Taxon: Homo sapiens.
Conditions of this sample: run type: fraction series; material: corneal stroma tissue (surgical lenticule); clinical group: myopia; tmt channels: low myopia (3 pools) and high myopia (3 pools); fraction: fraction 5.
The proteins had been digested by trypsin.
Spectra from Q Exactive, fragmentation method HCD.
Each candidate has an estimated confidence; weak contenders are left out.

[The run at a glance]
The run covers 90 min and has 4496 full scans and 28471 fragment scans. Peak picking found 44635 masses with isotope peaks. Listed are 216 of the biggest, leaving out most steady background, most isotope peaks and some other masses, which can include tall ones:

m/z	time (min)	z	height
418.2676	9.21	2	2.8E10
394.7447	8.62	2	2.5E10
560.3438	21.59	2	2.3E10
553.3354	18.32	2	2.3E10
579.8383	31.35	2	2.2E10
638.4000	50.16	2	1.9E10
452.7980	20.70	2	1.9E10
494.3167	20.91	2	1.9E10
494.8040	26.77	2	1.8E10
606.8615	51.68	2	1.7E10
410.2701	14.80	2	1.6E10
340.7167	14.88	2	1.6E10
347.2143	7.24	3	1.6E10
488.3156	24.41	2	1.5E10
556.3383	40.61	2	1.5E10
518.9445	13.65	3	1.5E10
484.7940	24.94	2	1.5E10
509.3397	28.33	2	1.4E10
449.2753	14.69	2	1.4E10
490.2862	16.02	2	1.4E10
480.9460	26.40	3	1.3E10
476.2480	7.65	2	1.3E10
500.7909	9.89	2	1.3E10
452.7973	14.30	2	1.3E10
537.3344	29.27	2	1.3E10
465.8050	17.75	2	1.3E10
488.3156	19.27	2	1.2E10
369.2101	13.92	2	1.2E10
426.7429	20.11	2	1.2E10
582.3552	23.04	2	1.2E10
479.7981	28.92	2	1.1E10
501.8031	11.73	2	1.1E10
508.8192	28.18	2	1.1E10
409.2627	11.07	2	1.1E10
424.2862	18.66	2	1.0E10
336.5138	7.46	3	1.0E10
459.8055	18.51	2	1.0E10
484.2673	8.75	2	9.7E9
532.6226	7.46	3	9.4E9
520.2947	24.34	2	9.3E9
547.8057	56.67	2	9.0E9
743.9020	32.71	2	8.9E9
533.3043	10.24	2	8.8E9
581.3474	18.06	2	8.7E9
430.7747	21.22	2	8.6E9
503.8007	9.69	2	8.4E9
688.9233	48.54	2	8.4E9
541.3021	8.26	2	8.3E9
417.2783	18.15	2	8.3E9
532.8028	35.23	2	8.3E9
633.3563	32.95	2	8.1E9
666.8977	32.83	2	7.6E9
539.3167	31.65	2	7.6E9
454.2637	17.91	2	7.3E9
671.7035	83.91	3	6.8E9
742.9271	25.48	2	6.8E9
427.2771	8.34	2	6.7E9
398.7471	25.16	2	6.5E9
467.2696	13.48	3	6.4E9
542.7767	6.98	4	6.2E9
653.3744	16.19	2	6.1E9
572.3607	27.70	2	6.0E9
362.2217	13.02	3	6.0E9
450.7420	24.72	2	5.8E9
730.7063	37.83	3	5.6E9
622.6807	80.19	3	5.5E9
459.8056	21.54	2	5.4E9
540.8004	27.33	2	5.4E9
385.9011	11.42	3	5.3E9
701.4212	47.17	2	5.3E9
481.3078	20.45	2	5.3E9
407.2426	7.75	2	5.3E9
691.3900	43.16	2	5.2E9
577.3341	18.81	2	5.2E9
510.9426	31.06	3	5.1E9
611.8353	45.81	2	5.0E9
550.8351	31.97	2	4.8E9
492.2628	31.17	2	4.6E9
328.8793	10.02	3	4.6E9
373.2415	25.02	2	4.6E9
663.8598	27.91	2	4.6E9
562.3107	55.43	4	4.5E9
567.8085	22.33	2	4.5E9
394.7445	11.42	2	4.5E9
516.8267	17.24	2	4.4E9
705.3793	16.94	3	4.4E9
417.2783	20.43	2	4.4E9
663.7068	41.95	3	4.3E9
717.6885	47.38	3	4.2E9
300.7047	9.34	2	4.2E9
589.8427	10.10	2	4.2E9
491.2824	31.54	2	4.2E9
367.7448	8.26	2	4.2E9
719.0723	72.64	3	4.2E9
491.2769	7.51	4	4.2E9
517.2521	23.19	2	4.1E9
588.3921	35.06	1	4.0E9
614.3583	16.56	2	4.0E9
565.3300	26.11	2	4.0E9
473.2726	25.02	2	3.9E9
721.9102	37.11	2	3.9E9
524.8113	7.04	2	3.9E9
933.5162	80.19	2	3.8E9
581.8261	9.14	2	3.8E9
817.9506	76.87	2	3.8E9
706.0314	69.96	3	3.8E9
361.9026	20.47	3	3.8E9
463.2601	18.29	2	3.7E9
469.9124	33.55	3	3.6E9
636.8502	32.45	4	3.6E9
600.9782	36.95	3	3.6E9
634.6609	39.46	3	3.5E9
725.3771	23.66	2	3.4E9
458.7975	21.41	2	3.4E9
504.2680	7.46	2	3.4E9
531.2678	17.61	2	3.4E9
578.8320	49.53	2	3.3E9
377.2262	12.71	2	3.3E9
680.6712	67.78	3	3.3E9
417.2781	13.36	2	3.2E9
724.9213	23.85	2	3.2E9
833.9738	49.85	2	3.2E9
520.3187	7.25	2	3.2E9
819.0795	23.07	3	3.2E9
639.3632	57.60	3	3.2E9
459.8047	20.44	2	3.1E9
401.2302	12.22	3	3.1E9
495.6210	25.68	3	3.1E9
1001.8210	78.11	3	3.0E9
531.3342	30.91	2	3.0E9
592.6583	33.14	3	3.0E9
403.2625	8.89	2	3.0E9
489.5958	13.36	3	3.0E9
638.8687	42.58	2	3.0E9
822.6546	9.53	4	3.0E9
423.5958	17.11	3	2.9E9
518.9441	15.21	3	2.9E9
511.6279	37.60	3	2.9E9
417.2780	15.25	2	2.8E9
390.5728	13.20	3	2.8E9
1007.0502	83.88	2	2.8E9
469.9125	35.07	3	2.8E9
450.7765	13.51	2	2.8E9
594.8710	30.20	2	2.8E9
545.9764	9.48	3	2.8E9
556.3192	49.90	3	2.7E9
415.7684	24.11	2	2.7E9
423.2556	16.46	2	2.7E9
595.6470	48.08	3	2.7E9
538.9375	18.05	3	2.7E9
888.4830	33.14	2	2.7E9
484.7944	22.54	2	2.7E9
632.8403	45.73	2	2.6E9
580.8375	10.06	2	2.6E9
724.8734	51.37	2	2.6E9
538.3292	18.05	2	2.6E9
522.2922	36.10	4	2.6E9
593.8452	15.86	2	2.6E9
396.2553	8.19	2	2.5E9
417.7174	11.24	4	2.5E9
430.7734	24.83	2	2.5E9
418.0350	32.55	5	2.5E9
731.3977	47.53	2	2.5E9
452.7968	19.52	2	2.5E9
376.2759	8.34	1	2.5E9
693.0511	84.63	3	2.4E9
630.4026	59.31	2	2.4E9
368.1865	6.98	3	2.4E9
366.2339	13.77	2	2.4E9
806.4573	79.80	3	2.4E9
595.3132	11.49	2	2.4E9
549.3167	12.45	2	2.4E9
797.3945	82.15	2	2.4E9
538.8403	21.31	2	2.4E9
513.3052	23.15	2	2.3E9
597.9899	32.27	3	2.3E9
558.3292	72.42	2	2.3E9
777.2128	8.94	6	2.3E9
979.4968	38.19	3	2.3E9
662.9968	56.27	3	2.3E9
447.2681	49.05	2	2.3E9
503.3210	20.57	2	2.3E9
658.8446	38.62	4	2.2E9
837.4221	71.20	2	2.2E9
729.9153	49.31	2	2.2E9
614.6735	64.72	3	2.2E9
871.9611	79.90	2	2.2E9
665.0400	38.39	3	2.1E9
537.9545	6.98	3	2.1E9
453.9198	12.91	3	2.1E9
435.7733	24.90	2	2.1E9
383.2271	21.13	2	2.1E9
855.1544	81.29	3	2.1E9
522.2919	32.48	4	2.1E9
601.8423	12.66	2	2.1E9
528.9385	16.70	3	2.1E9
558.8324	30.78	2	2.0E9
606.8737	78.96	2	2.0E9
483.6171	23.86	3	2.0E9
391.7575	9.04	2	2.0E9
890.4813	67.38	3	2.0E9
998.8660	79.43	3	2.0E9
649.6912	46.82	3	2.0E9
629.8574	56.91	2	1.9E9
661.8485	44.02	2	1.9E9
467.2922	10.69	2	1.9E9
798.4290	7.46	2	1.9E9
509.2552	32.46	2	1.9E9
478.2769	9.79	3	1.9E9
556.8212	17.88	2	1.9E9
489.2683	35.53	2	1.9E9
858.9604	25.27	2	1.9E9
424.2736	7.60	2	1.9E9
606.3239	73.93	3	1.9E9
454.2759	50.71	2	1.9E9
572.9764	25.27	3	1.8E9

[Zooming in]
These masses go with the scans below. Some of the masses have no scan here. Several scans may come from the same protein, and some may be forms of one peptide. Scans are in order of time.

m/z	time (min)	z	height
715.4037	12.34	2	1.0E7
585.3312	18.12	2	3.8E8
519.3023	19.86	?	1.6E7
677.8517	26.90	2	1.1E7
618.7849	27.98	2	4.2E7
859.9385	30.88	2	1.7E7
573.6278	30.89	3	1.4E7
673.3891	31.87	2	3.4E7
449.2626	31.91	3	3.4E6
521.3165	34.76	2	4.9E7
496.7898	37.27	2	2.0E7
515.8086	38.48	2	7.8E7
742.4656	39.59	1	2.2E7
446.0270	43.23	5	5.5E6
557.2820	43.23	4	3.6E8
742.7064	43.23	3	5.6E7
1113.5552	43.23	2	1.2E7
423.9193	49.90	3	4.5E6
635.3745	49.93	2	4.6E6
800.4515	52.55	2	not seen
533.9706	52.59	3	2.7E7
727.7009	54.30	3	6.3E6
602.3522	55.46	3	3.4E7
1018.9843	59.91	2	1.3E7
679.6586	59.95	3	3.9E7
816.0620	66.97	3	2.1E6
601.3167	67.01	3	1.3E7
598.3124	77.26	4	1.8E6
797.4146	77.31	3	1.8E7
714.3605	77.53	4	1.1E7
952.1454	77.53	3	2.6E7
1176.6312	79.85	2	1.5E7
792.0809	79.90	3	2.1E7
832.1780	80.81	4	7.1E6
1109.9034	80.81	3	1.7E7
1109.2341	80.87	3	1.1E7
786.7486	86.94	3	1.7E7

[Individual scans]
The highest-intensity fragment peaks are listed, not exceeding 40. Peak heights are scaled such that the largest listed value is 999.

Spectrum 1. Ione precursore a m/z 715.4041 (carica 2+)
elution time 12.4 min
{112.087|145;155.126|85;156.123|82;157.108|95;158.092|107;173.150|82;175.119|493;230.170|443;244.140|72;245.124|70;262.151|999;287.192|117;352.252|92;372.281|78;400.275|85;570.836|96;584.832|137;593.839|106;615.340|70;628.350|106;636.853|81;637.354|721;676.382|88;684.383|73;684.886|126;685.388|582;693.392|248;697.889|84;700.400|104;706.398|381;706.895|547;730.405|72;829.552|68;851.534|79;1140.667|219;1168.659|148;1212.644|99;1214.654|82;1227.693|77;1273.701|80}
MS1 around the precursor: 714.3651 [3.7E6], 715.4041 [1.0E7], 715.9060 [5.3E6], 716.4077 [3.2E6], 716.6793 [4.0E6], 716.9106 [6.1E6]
Match: [+229.1629]-K[+229.1629]LESTESR, carrying a sodium ion in place of a proton (+21.982 Da) at an undetermined site, 0.35; else another sequence or form, 0.65
Assigned peaks: 112.087: imm(R-NH3), 157.108: y1-H2O+, 158.092: y1-NH3+, 175.119: y1+, 230.170: whole tag, 244.140: y2-H2O+, 245.124: y2-NH3+, 262.151: y2+, 584.832: b6++, 628.350: b7++, 706.398: prec-H2O++, 706.895: prec-NH3++, 851.534: b3+, 1140.667: a6+, 1168.659: b6+

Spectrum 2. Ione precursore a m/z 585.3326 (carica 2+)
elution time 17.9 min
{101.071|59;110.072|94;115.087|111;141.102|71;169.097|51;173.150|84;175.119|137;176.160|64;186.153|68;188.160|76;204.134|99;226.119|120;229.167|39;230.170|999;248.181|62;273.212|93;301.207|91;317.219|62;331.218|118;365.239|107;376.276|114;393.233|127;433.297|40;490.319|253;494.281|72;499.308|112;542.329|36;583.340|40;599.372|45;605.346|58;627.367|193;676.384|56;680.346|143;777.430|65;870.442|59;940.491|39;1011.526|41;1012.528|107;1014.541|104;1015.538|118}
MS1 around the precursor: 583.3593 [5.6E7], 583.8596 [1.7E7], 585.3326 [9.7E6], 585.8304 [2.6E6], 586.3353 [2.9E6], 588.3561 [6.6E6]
Match: [+229.1629]-YTADGGK[+229.1629], 0.99
Assigned peaks: 230.170: whole tag, 365.239: a1+, 376.276: y1+, 393.233: b1+, 433.297: y2+, 490.319: y3+, 494.281: b2+, 605.346: y4+, 676.384: y5+, 680.346: b4+, 777.430: y6+

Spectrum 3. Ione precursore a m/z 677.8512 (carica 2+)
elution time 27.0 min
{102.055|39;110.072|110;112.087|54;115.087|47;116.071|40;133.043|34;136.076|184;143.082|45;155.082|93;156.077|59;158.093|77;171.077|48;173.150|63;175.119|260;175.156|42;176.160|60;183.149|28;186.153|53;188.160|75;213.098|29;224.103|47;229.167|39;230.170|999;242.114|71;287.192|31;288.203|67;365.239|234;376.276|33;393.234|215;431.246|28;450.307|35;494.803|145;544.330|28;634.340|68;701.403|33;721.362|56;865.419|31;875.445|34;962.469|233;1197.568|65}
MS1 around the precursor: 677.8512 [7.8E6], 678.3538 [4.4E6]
Match: [+229.1629]-YPGSPGSYAAR, 0.99
Assigned peaks: 112.087: imm(R-NH3), 136.076: imm(Y), 158.093: y1-NH3+, 175.119: y1+, 224.103: int. PGS-H2O, 230.170: whole tag, 242.114: int. PGS, 365.239: a1+, 393.234: b1+, 634.340: b4+, 721.362: y7+, 865.419: y9+, 875.445: b7+, 962.469: y10+

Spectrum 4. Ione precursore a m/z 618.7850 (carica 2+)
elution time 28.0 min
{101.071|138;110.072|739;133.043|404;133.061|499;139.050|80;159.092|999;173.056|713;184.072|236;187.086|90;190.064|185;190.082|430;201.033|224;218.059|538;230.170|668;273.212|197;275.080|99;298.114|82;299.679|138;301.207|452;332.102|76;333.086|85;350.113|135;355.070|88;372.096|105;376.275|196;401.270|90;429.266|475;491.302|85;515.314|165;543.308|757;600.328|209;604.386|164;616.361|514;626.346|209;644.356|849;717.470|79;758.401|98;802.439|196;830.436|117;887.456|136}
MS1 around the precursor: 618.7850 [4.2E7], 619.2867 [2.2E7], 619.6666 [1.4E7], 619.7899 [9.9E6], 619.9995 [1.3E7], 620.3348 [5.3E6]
Match: [+229.1629]-AQNTWGC[+57.0215]GN, 0.99
Assigned peaks: 101.071: imm(Q), 133.043: imm(C(cam)), 133.061: y1+, 159.092: imm(W), 173.056: y2-NH3+, 190.064: int. GC[+57.0215]-CO, 190.082: y2+, 218.059: int. GC[+57.0215], 230.170: whole tag, 273.212: a1+, 275.080: int. GC[+57.0215]G, 301.207: b1+, 332.102: y3-H2O+, 333.086: y3-NH3+, 350.113: y3+, 401.270: a2+, 429.266: b2+, 515.314: a3+, 543.308: b3+, 616.361: a4+, 626.346: b4-H2O+, 644.356: b4+, 802.439: a5+, 830.436: b5+, 887.456: b6+

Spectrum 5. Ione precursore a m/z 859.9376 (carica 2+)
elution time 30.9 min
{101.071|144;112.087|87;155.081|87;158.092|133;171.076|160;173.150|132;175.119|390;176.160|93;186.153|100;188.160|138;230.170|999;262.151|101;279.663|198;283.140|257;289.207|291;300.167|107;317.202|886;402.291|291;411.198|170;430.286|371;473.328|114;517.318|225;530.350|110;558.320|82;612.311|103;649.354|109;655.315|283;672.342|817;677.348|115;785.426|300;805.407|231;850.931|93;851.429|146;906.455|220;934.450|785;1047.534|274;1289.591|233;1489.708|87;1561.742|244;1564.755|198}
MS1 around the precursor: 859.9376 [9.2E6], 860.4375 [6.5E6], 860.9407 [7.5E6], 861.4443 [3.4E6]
Match: [+229.1629]-SISC[+57.0215]QEIPGQQSR, 0.99
Assigned peaks: 101.071: imm(Q), 112.087: imm(R-NH3), 155.081: int. PG, 158.092: y1-NH3+, 175.119: y1+, 230.170: whole tag, 262.151: y2+, 283.140: int. PGQ, 289.207: a1+, 317.202: b1+, 402.291: a2+, 411.198: int. PGQQ, 430.286: b2+, 517.318: b3+, 649.354: a4+, 655.315: y6-NH3+, 672.342: y6+, 677.348: b4+, 785.426: y7+, 805.407: b5+, 850.931: prec-H2O++, 851.429: prec-NH3++, 906.455: a6+, 934.450: b6+, 1047.534: b7+, 1289.591: y11+

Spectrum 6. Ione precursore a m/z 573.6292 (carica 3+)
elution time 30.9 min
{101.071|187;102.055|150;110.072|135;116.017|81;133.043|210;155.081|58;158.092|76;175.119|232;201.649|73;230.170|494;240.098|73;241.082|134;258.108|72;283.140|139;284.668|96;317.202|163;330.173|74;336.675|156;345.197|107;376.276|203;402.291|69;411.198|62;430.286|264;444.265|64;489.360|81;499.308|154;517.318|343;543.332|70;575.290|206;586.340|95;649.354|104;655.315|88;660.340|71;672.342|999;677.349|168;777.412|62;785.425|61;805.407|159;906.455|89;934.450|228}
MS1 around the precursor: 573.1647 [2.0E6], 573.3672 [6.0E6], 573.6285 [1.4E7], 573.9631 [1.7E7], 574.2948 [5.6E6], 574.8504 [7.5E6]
Same neutral mass as scan 5, at another charge and at about the same time. Recurring here: scan 5's b2+, b3+, b4+, b5+, b6+, y1+, y6+ and y7+.
Match: [+229.1629]-SISC[+57.0215]QEIPGQQSR, 0.99
Assigned peaks: 101.071: imm(Q), 102.055: imm(E), 133.043: imm(C(cam)), 155.081: int. PG, 158.092: y1-NH3+, 175.119: y1+, 230.170: whole tag, 240.098: int. QE-H2O, 258.108: int. QE, 283.140: int. PGQ, 317.202: b1+, 336.675: y6++, 402.291: a2+, 411.198: int. PGQQ, 430.286: b2+, 499.308: b3-H2O+, 517.318: b3+, 575.290: y5+, 649.354: a4+, 655.315: y6-NH3+, 672.342: y6+, 677.349: b4+, 777.412: a5+, 785.425: y7+, 805.407: b5+, 906.455: a6+, 934.450: b6+

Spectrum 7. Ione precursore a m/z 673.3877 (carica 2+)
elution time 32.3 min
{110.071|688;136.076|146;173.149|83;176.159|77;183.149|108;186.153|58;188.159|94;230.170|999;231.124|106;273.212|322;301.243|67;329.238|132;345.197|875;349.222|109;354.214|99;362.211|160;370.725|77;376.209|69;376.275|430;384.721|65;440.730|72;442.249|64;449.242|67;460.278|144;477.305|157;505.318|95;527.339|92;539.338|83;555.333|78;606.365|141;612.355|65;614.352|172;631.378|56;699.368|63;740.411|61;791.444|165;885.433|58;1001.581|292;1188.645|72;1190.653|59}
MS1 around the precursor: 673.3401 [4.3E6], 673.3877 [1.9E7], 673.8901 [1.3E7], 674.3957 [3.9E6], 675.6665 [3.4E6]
Match: [+229.1629]-DPLGQTEK[+229.1629], 0.99
Assigned peaks: 230.170: whole tag, 345.197: b1+, 376.275: y1+, 442.249: b2+, 505.318: y2+, 527.339: a3+, 555.333: b3+, 606.365: y3+, 612.355: b4+, 740.411: b5+, 791.444: y5+, 1001.581: y7+

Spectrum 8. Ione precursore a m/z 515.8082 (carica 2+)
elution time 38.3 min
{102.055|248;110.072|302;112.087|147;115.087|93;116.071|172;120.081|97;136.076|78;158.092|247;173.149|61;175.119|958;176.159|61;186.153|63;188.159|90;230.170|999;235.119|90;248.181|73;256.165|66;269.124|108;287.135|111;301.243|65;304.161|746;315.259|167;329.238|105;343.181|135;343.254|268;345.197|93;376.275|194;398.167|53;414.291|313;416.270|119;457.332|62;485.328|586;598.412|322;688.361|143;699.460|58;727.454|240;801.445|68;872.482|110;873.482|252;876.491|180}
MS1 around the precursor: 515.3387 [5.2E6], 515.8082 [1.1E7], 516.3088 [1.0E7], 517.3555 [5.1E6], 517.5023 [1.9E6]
Match: [+229.1629]-LAALEER, 0.99
Assigned peaks: 102.055: imm(E), 112.087: imm(R-NH3), 158.092: y1-NH3+, 175.119: y1+, 230.170: whole tag, 256.165: int. AAL, 287.135: y2-NH3+, 304.161: y2+, 315.259: a1+, 343.254: b1+, 414.291: b2+, 457.332: a3+, 485.328: b3+, 598.412: b4+, 688.361: y6+, 699.460: a5+, 727.454: b5+

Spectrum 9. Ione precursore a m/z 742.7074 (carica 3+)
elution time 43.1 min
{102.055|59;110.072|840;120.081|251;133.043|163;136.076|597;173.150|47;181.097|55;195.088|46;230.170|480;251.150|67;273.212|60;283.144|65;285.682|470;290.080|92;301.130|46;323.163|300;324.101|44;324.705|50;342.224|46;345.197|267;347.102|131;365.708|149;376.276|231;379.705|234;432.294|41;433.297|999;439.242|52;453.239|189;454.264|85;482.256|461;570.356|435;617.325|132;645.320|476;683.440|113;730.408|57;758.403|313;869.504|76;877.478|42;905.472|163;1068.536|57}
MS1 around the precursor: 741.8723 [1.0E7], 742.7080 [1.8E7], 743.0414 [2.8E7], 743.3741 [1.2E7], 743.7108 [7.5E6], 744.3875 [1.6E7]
Match: [+229.1629]-DHYIFYC[+57.0215]EGELHGK[+229.1629], 0.99
Assigned peaks: 102.055: imm(E), 110.072: imm(H), 120.081: imm(F), 133.043: imm(C(cam)), 136.076: imm(Y), 195.088: int. HG, 230.170: whole tag, 251.150: int. LH, 285.682: y3++, 290.080: int. C[+57.0215]E, 301.130: int. HY, 323.163: b3++, 324.101: int. YC[+57.0215], 342.224: y4++, 345.197: b1+, 347.102: int. C[+57.0215]EG, 376.276: y1+, 379.705: b4++, 433.297: y2+, 453.239: b5++, 454.264: a2+, 482.256: b2+, 570.356: y3+, 617.325: a3+, 645.320: b3+, 683.440: y4+, 730.408: a4+, 758.403: b4+, 869.504: y6+, 877.478: a5+, 905.472: b5+, 1068.536: b6+

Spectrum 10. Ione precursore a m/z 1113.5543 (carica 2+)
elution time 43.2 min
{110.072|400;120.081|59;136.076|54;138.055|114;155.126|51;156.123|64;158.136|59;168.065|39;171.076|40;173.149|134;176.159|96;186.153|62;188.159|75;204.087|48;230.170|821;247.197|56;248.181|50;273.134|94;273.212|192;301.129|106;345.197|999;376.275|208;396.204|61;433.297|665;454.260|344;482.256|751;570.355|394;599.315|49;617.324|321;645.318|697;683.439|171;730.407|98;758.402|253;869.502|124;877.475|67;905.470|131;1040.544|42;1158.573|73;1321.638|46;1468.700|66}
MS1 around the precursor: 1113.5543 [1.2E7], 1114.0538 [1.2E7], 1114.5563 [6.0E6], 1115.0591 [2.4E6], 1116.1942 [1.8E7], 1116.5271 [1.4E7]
Same neutral mass as scan 9, at another charge and at about the same time. Shared peaks include that scan's b3+, b4+, b5+, y1+, y2+, y3+, y4+ and y6+.
Match: [+229.1629]-DHYIFYC[+57.0215]EGELHGK[+229.1629], 0.99
Assigned peaks: 110.072: imm(H), 120.081: imm(F), 136.076: imm(Y), 230.170: whole tag, 273.134: int. HY-CO, 301.129: int. HY, 345.197: b1+, 376.275: y1+, 433.297: y2+, 454.260: a2+, 482.256: b2+, 570.355: y3+, 617.324: a3+, 645.318: b3+, 683.439: y4+, 730.407: a4+, 758.402: b4+, 869.502: y6+, 877.475: a5+, 905.470: b5+, 1158.573: y8+, 1321.638: y9+, 1468.700: y10+

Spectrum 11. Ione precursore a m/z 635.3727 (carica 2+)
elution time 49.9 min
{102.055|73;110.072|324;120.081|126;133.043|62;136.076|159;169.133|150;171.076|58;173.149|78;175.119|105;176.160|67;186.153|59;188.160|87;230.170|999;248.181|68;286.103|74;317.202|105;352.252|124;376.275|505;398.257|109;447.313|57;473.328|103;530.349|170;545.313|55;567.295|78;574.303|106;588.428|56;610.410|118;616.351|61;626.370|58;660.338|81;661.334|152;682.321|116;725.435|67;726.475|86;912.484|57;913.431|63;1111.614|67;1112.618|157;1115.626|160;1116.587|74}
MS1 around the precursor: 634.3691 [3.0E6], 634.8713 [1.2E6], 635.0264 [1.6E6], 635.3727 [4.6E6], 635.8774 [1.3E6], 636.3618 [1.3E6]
Match: [+229.1629]-SLDDVIK[+229.1629] with a sodium ion in place of a proton (+21.982 Da) (unlocalised), 0.90
Assigned peaks: 230.170: whole tag, 317.202: b1+, 376.275: y1+, 567.295: b3+, 588.428: y3+, 626.370: prec-H2O++, 682.321: b4+

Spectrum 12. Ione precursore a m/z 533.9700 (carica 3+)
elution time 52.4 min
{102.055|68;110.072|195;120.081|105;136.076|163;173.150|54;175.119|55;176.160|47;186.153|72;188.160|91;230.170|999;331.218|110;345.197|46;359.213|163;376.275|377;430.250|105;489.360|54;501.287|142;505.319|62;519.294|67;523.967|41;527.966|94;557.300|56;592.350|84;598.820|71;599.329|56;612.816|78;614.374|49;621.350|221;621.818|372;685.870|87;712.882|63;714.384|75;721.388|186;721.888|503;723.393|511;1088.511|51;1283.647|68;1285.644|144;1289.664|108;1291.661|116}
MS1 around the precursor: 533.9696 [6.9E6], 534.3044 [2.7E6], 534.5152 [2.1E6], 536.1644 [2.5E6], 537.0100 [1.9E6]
Match: no peptide assigned

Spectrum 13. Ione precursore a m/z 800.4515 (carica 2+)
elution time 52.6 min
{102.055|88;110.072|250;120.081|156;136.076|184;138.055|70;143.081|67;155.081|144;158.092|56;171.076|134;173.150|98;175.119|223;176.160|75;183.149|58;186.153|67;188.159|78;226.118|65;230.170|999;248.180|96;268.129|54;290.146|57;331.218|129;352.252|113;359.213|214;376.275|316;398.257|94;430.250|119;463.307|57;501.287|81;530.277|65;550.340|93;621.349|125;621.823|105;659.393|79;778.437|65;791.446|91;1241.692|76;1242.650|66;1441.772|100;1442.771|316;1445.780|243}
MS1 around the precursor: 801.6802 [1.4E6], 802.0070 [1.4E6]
Match: [+229.1629]-EAALSTALSEK[+229.1629] + a sodium ion in place of a proton (+21.982 Da) (site open), 0.40; else another sequence or form, 0.60
Assigned peaks: 102.055: imm(E), 230.170: whole tag, 331.218: a1+, 359.213: b1+, 376.275: y1+, 430.250: b2+, 501.287: b3+, 621.349: y10++, 791.446: prec-H2O++, 1241.692: y10+

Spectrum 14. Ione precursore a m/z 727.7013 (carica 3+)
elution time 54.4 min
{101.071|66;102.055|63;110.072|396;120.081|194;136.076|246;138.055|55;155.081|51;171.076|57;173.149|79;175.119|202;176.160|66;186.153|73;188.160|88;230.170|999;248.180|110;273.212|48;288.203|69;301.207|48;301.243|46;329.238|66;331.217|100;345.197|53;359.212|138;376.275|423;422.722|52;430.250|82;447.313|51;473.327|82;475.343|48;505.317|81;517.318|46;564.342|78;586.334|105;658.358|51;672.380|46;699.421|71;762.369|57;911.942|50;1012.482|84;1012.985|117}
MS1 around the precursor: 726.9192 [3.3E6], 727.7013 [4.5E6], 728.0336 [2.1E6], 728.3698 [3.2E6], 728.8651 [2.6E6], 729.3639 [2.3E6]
Match: [+229.1629]-ELGEYGFHEYTEVK[+229.1629] and a sodium ion in place of a proton (+21.982 Da), position not fixed by the fragments, 0.40; else another sequence or form, 0.60
Assigned peaks: 102.055: imm(E), 110.072: imm(H), 120.081: imm(F), 136.076: imm(Y), 230.170: whole tag, 331.217: a1+, 359.212: b1+, 376.275: y1+, 475.343: y2+, 658.358: b4+, 762.369: y10++, 911.942: y13++

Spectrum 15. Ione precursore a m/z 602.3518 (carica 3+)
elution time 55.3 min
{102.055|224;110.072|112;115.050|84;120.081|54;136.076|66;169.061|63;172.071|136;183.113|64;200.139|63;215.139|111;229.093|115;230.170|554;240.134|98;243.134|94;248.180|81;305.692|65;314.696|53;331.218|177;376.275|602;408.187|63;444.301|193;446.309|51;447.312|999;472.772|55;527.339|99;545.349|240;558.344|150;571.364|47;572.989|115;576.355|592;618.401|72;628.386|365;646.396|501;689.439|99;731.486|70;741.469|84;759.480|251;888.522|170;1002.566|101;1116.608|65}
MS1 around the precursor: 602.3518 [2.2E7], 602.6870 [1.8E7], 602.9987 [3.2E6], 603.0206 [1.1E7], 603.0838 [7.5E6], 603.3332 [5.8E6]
Match: [+229.1629]-TLTTLEGGNLEAK[+229.1629], 0.99
Assigned peaks: 102.055: imm(E), 115.050: int. GG, 172.071: int. GN, 215.139: int. LT, 229.093: int. GGN, 230.170: whole tag, 243.134: int. LE, 331.218: b1+, 376.275: y1+, 444.301: b2+, 447.312: y2+, 527.339: b3-H2O+, 545.349: b3+, 558.344: y3-H2O+, 576.355: y3+, 618.401: a4+, 628.386: b4-H2O+, 646.396: b4+, 689.439: y4+, 731.486: a5+, 741.469: b5-H2O+, 759.480: b5+, 888.522: b6+, 1002.566: b8+, 1116.608: b9+

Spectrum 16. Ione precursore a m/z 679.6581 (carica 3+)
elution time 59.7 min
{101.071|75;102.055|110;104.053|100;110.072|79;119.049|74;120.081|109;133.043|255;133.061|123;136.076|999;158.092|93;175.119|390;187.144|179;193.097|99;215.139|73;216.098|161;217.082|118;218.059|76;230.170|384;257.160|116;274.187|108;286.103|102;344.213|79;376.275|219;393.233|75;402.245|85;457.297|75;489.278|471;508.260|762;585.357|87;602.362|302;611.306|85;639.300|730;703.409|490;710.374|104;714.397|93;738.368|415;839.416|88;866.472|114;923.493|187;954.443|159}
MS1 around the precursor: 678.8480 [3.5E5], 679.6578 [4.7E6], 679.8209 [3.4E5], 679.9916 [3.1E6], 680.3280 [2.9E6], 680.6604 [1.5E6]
Match: [+229.1629]-YDMVTDC[+57.0215]GYTISQVR, 0.99
Assigned peaks: 101.071: imm(Q), 104.053: imm(M), 133.043: imm(C(cam)), 136.076: imm(Y), 158.092: y1-NH3+, 175.119: y1+, 187.144: int. TI-CO, 215.139: int. TI, 216.098: int. SQ, 217.082: int. TD, 218.059: int. C[+57.0215]G, 230.170: whole tag, 257.160: y2-NH3+, 274.187: y2+, 393.233: b1+, 402.245: y3+, 489.278: y4+, 508.260: b2+, 602.362: y5+, 611.306: a3+, 639.300: b3+, 703.409: y6+, 710.374: a4+, 738.368: b4+, 839.416: b5+, 866.472: y7+, 923.493: y8+, 954.443: b6+

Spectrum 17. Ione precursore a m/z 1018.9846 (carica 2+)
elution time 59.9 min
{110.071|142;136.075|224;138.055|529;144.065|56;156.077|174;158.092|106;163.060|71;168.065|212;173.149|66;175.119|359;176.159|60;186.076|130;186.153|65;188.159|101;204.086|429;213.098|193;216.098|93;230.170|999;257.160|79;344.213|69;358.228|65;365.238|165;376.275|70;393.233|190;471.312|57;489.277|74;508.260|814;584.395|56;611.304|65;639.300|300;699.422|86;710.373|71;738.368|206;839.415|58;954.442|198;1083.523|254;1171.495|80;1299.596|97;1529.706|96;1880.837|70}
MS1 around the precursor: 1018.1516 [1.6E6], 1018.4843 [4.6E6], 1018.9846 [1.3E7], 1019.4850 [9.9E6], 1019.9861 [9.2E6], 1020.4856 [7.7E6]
Same neutral mass as scan 16, in a different charge state and at about the same time. The peaks in common include scan 16's b1+, b2+, b3+, b4+, b5+, b6+, y1+ and y4+.
Match: [+229.1629]-YDMVTDC[+57.0215]GYTISQVR, 0.99
Assigned peaks: 136.075: imm(Y), 158.092: y1-NH3+, 175.119: y1+, 216.098: int. SQ, 230.170: whole tag, 257.160: y2-NH3+, 365.238: a1+, 393.233: b1+, 489.277: y4+, 508.260: b2+, 611.304: a3+, 639.300: b3+, 710.373: a4+, 738.368: b4+, 839.415: b5+, 954.442: b6+, 1083.523: y9+, 1171.495: b8+, 1299.596: y11+, 1529.706: y13+

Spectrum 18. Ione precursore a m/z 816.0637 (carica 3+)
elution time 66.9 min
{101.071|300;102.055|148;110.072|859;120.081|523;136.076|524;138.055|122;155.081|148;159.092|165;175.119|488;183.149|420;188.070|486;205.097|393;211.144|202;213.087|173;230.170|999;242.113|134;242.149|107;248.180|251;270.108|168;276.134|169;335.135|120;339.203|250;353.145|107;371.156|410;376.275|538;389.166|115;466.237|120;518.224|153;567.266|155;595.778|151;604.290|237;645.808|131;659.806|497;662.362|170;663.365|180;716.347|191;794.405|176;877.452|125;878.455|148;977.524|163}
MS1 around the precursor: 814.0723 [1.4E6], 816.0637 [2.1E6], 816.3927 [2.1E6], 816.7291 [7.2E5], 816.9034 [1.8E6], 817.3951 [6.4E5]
Match: [+229.1629]-YLC[+57.0215]GAHSDGQLQEGSPIQAW, 0.90
Assigned peaks: 101.071: imm(Q), 102.055: imm(E), 110.072: imm(H), 136.076: imm(Y), 159.092: imm(W), 205.097: y1+, 230.170: whole tag, 242.113: int. GSP, 276.134: y2+, 339.203: int. PIQ, 371.156: int. EGSP, 466.237: b6++, 567.266: b8++, 595.778: b9++, 659.806: b10++, 716.347: b11++, 794.405: b5+

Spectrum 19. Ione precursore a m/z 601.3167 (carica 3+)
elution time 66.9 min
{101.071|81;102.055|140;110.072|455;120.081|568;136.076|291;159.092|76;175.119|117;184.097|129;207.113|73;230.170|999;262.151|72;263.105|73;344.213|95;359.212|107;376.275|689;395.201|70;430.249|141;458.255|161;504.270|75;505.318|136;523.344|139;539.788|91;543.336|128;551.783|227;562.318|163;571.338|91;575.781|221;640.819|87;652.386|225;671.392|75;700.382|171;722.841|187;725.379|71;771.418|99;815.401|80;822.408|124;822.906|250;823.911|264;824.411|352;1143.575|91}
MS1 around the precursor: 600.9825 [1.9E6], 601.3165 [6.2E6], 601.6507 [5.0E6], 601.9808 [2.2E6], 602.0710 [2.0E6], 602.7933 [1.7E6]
Match: [+229.1629]-NNLEALEDFEK[+229.1629], carrying a sodium ion in place of a proton (+21.982 Da) at an undetermined site, 0.90
Assigned peaks: 102.055: imm(E), 120.081: imm(F), 230.170: whole tag, 344.213: b1+, 376.275: y1+, 458.255: b2+, 505.318: y2+, 551.783: y7++, 571.338: b3+, 652.386: y3+, 700.382: b4+, 771.418: b5+

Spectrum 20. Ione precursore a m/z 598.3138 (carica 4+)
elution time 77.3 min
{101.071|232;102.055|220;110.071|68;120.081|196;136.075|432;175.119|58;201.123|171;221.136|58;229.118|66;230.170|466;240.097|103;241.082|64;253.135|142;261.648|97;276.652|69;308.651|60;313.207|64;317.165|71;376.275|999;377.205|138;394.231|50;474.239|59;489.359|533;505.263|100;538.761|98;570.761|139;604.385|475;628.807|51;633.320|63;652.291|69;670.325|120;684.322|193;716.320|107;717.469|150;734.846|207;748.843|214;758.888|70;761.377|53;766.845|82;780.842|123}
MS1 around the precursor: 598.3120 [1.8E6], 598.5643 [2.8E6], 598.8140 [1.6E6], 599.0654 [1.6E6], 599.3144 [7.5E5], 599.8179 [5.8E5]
Match: [+229.1629]-M[+15.9949]QQQLDEYQELLDIK[+229.1629] plus a sodium ion in place of a proton (+21.982 Da), site not determined, 0.90
Assigned peaks: 101.071: imm(Q), 102.055: imm(E), 136.075: imm(Y), 201.123: int. LD-CO, 229.118: int. LD, 230.170: whole tag, 376.275: y1+, 377.205: b1+, 489.359: y2+, 505.263: b2+, 604.385: y3+, 633.320: b3+, 717.469: y4+, 758.888: y10++, 761.377: b4+

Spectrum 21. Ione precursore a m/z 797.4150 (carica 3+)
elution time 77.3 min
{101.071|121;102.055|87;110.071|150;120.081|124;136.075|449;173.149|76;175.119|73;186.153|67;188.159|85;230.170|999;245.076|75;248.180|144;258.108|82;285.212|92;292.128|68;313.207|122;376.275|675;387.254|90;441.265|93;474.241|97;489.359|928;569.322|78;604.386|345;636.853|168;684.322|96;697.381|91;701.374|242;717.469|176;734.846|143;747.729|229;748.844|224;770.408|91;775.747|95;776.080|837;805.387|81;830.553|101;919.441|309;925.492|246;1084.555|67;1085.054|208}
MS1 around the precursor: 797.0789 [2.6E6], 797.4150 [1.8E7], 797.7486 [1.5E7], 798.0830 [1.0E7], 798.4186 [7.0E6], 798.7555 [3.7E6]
The same neutral mass as scan 20, in a different charge state and at about the same time. A modification may sit on another residue here, which would move the fragments between the two sites. The peaks in common include scan 20's y1+, y2+, y3+ and y4+.
Match: [+229.1629]-M[+15.9949]QQQLDEYQELLDIK[+229.1629] with a sodium ion in place of a proton (+21.982 Da); the site is not settled, 0.90
Assigned peaks: 101.071: imm(Q), 102.055: imm(E), 136.075: imm(Y), 230.170: whole tag, 376.275: y1+, 441.265: b2-CH4SO+, 489.359: y2+, 569.322: b3-CH4SO+, 604.386: y3+, 636.853: y8++, 697.381: b4-CH4SO+, 701.374: y9++, 717.469: y4+, 776.080: prec-CH4SO+++, 830.553: y5+, 925.492: b6-CH4SO+

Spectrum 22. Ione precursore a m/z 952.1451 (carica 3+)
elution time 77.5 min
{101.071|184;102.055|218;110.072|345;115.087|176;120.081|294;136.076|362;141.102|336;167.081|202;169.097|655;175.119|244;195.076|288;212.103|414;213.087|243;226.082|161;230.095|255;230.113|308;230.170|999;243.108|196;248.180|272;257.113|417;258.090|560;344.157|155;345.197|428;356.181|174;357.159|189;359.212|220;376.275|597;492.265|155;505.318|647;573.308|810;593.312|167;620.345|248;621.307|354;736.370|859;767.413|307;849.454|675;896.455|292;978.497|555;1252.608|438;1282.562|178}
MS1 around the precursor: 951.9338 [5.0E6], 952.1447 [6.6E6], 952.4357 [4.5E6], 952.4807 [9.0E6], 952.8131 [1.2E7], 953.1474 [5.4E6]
Match: [+229.1629]-EVDYLETQNPALPC[+57.0215]VEFDEK[+229.1629], 0.99
Assigned peaks: 101.071: imm(Q), 102.055: imm(E), 120.081: imm(F), 136.076: imm(Y), 141.102: int. PA-CO, 169.097: int. PA, 212.103: int. NP, 230.095: int. PC[+57.0215]-CO, 230.113: int. TQ, 230.170: whole tag, 243.108: int. QN, 258.090: int. PC[+57.0215], 344.157: int. TQN, 357.159: int. PC[+57.0215]V, 359.212: b1+, 376.275: y1+, 505.318: y2+, 573.308: b3+, 620.345: y3+, 736.370: b4+, 767.413: y4+, 849.454: b5+, 896.455: y5+, 978.497: b6+, 1252.608: y8+

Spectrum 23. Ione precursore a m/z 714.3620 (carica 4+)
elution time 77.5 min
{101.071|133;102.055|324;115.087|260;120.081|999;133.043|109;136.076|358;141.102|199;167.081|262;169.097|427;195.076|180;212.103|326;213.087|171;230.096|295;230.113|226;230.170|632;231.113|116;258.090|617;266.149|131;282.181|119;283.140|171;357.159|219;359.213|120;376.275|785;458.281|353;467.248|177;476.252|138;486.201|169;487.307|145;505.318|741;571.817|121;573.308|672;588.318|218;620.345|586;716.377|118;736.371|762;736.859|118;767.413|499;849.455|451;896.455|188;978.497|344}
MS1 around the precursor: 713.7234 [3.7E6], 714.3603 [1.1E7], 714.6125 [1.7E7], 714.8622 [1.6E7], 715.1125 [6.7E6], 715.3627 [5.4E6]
Same neutral mass as scan 22, at another charge and at about the same time. Shared peaks include scan 22's b4+, b5+, b6+, y1+, y2+, y3+, y4+ and y5+.
Match: [+229.1629]-EVDYLETQNPALPC[+57.0215]VEFDEK[+229.1629], 0.99
Assigned peaks: 101.071: imm(Q), 102.055: imm(E), 120.081: imm(F), 133.043: imm(C(cam)), 136.076: imm(Y), 141.102: int. PA-CO, 169.097: int. PA, 212.103: int. NP, 230.096: int. PC[+57.0215]-CO, 230.113: int. TQ, 230.170: whole tag, 258.090: int. PC[+57.0215], 282.181: int. PAL, 283.140: int. NPA, 357.159: int. PC[+57.0215]V, 359.213: b1+, 376.275: y1+, 458.281: b2+, 486.201: int. PC[+57.0215]VE, 487.307: y2-H2O+, 505.318: y2+, 573.308: b3+, 620.345: y3+, 736.371: b4+, 767.413: y4+, 849.455: b5+, 896.455: y5+, 978.497: b6+

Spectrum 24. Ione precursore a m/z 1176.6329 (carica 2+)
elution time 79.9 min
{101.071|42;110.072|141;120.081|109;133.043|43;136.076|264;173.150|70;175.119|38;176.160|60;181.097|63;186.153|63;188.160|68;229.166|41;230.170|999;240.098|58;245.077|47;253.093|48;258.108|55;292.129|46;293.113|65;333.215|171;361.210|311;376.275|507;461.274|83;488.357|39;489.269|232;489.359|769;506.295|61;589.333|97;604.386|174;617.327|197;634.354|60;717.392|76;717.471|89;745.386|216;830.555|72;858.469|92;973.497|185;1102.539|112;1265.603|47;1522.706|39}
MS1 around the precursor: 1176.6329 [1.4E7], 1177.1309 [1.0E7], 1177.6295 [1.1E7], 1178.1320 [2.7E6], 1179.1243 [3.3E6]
Against scan 21, the neutral mass is about 37.97 Da lighter. The peaks in common include that scan's y1+, y2+, y3+, y4+ and y5+.
Match: [+229.1629]-MQQQLDEYQELLDIK[+229.1629], 0.99
Assigned peaks: 101.071: imm(Q), 136.076: imm(Y), 230.170: whole tag, 240.098: int. QE-H2O, 245.077: int. DE, 258.108: int. QE, 292.129: int. YQ, 293.113: int. EY, 333.215: a1+, 361.210: b1+, 376.275: y1+, 461.274: a2+, 489.269: b2+, 489.359: y2+, 589.333: a3+, 604.386: y3+, 617.327: b3+, 717.392: a4+, 717.471: y4+, 745.386: b4+, 830.555: y5+, 858.469: b5+, 973.497: b6+, 1102.539: b7+, 1265.603: b8+, 1522.706: b10+

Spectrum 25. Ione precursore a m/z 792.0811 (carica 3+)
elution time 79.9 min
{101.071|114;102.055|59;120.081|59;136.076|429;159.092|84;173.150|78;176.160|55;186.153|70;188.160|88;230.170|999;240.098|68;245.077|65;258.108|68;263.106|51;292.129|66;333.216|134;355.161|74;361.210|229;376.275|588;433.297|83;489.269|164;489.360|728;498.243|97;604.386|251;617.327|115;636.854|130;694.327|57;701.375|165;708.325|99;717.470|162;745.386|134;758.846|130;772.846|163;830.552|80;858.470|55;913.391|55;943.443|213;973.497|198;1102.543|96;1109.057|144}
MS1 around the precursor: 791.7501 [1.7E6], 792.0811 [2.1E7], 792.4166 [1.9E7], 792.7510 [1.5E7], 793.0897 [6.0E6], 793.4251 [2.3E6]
Match: none found

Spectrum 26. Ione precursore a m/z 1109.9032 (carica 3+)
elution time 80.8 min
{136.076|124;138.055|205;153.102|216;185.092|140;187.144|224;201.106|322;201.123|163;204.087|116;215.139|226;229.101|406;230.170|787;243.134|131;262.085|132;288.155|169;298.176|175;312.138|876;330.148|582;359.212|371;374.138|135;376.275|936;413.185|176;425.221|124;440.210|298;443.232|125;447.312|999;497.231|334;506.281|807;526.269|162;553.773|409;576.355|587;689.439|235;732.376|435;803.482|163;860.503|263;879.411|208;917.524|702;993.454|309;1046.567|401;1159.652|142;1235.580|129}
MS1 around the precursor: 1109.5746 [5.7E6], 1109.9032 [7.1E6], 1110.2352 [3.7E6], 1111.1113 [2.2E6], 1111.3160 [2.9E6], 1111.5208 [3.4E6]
Match: [+229.1629]-EFPEM[+15.9949]NLESVTPMTLTTLEGGNLEAK[+229.1629] at M+2, 0.99
Assigned peaks: 187.144: int. TL-CO, 201.106: int. PM-CO, 201.123: int. VT, 215.139: int. TL, 229.101: int. PM, 230.170: whole tag, 243.134: int. LE, 262.085: int. M[+15.9949]N, 288.155: int. SVT, 298.176: int. VTP, 312.138: int. TPM-H2O, 330.148: int. TPM, 359.212: b1+, 374.138: int. PEM[+15.9949], 376.275: y1+, 443.232: int. PMTL, 447.312: y2+, 506.281: b2+, 576.355: y3+, 689.439: y4+, 732.376: b4+, 803.482: y5+, 860.503: y6+, 879.411: b5+, 917.524: y7+, 993.454: b6+, 1046.567: y8+, 1159.652: y9+, 1235.580: b8+

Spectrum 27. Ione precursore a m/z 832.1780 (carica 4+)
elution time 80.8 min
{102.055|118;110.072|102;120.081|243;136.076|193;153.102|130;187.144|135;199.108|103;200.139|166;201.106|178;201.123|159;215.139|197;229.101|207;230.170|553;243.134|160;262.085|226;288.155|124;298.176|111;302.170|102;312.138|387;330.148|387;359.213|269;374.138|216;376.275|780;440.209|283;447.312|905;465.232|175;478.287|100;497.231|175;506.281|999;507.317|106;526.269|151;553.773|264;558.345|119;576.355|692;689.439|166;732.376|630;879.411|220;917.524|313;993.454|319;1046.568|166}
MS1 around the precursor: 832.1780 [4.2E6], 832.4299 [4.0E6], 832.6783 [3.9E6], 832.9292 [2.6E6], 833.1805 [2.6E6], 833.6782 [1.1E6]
Relative to scan 15, the neutral mass is about 1520.65 Da heavier. The peaks in common include that scan's y1+, y2+, y3+ and y4+.
Match: [+229.1629]-EFPEM[+15.9949]NLESVTPMTLTTLEGGNLEAK[+229.1629], 0.90
Assigned peaks: 102.055: imm(E), 120.081: imm(F), 187.144: int. TL-CO, 199.108: int. TP, 201.106: int. PM-CO, 201.123: int. VT, 215.139: int. TL, 229.101: int. PM, 230.170: whole tag, 243.134: int. LE, 262.085: int. M[+15.9949]N, 288.155: int. SVT, 298.176: int. VTP, 312.138: int. TPM-H2O, 330.148: int. TPM, 359.213: b1+, 374.138: int. PEM[+15.9949], 376.275: y1+, 447.312: y2+, 478.287: a2+, 506.281: b2+, 558.345: y3-H2O+, 576.355: y3+, 689.439: y4+, 732.376: b4+, 879.411: b5+, 917.524: y7+, 993.454: b6+, 1046.568: y8+

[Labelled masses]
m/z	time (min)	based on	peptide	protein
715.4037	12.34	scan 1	[+229.1629]-K[+229.1629]LESTESR with a sodium ion in place of a proton (+21.982 Da) (unlocalised) (only a guess)	LMNA, if the peptide is right
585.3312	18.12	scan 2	[+229.1629]-YTADGGK[+229.1629]	LCN1
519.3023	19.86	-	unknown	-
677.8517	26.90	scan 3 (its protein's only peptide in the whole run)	[+229.1629]-YPGSPGSYAAR	QPCT (rests on one peptide)
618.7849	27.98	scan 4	[+229.1629]-AQNTWGC[+57.0215]GN	LMNA
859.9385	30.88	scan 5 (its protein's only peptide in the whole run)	[+229.1629]-SISC[+57.0215]QEIPGQQSR	CFP (rests on one peptide)
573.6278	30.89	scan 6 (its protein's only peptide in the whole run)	[+229.1629]-SISC[+57.0215]QEIPGQQSR	CFP (rests on one peptide)
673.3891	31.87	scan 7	[+229.1629]-DPLGQTEK[+229.1629]	OLFML3
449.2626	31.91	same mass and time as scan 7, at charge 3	[+229.1629]-DPLGQTEK[+229.1629]	OLFML3
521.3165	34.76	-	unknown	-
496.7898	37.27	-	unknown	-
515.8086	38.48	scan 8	[+229.1629]-LAALEER	OLFML3
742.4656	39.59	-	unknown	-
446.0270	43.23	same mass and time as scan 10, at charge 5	[+229.1629]-DHYIFYC[+57.0215]EGELHGK[+229.1629]	LCN1
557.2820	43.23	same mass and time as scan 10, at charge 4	[+229.1629]-DHYIFYC[+57.0215]EGELHGK[+229.1629]	LCN1
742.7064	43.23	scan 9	[+229.1629]-DHYIFYC[+57.0215]EGELHGK[+229.1629]	LCN1
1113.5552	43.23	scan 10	[+229.1629]-DHYIFYC[+57.0215]EGELHGK[+229.1629]	LCN1
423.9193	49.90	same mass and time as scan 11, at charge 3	[+229.1629]-SLDDVIK[+229.1629] plus a sodium ion in place of a proton (+21.982 Da), site not determined	ALDH1A1
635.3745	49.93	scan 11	[+229.1629]-SLDDVIK[+229.1629] with a sodium ion in place of a proton (+21.982 Da); the site is not settled	ALDH1A1
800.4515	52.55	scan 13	[+229.1629]-EAALSTALSEK[+229.1629] + a sodium ion in place of a proton (+21.982 Da) (site open) (only a guess)	LMNA, if the peptide is right
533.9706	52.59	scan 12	unknown	-
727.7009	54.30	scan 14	[+229.1629]-ELGEYGFHEYTEVK[+229.1629] and a sodium ion in place of a proton (+21.982 Da), position not fixed by the fragments (only a guess)	ALDH1A1, if the peptide is right
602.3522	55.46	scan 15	[+229.1629]-TLTTLEGGNLEAK[+229.1629]	LCN1
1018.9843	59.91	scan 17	[+229.1629]-YDMVTDC[+57.0215]GYTISQVR	OLFML3
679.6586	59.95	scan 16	[+229.1629]-YDMVTDC[+57.0215]GYTISQVR	OLFML3
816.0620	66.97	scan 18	[+229.1629]-YLC[+57.0215]GAHSDGQLQEGSPIQAW	PIGR
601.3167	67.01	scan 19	[+229.1629]-NNLEALEDFEK[+229.1629] and a sodium ion in place of a proton (+21.982 Da), position not fixed by the fragments	LCN1 (or a close relative)
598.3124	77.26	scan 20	[+229.1629]-M[+15.9949]QQQLDEYQELLDIK[+229.1629] plus a sodium ion in place of a proton (+21.982 Da), site not determined	LMNA
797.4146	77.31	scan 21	[+229.1629]-M[+15.9949]QQQLDEYQELLDIK[+229.1629] with a sodium ion in place of a proton (+21.982 Da); the site is not settled	LMNA
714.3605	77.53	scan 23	[+229.1629]-EVDYLETQNPALPC[+57.0215]VEFDEK[+229.1629]	OLFML3
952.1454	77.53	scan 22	[+229.1629]-EVDYLETQNPALPC[+57.0215]VEFDEK[+229.1629]	OLFML3
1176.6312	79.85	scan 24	[+229.1629]-MQQQLDEYQELLDIK[+229.1629]	LMNA
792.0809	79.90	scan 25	unknown	-
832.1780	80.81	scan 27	[+229.1629]-EFPEM[+15.9949]NLESVTPMTLTTLEGGNLEAK[+229.1629]	LCN1
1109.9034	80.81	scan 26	[+229.1629]-EFPEM[+15.9949]NLESVTPMTLTTLEGGNLEAK[+229.1629] at M+2	LCN1
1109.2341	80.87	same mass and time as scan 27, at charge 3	[+229.1629]-EFPEM[+15.9949]NLESVTPMTLTTLEGGNLEAK[+229.1629]	LCN1
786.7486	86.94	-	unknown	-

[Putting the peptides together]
- Scans 2, 9, 10, 15, 19, 26 and 27: 5 peptides of Lipocalin-1 (LCN1, P31025). These scans cover residues 45-70, 95-101, 113-126 and 140-150 of its 176 residues. 1 of the peptides could also come from a close relative.
- Scans 4, 20, 21 and 24: 2 peptides of Prelamin-A/C (LMNA, P02545). These scans cover residues 352-366 and 516-524 of its 664 residues. Scans 1 and 13 may belong here too.
- Scans 7, 8, 16, 17, 22 and 23: 4 peptides of Olfactomedin-like protein 3 (OLFML3, Q9NRN5). These scans cover residues 34-40, 93-112, 129-143 and 161-168 of its 406 residues.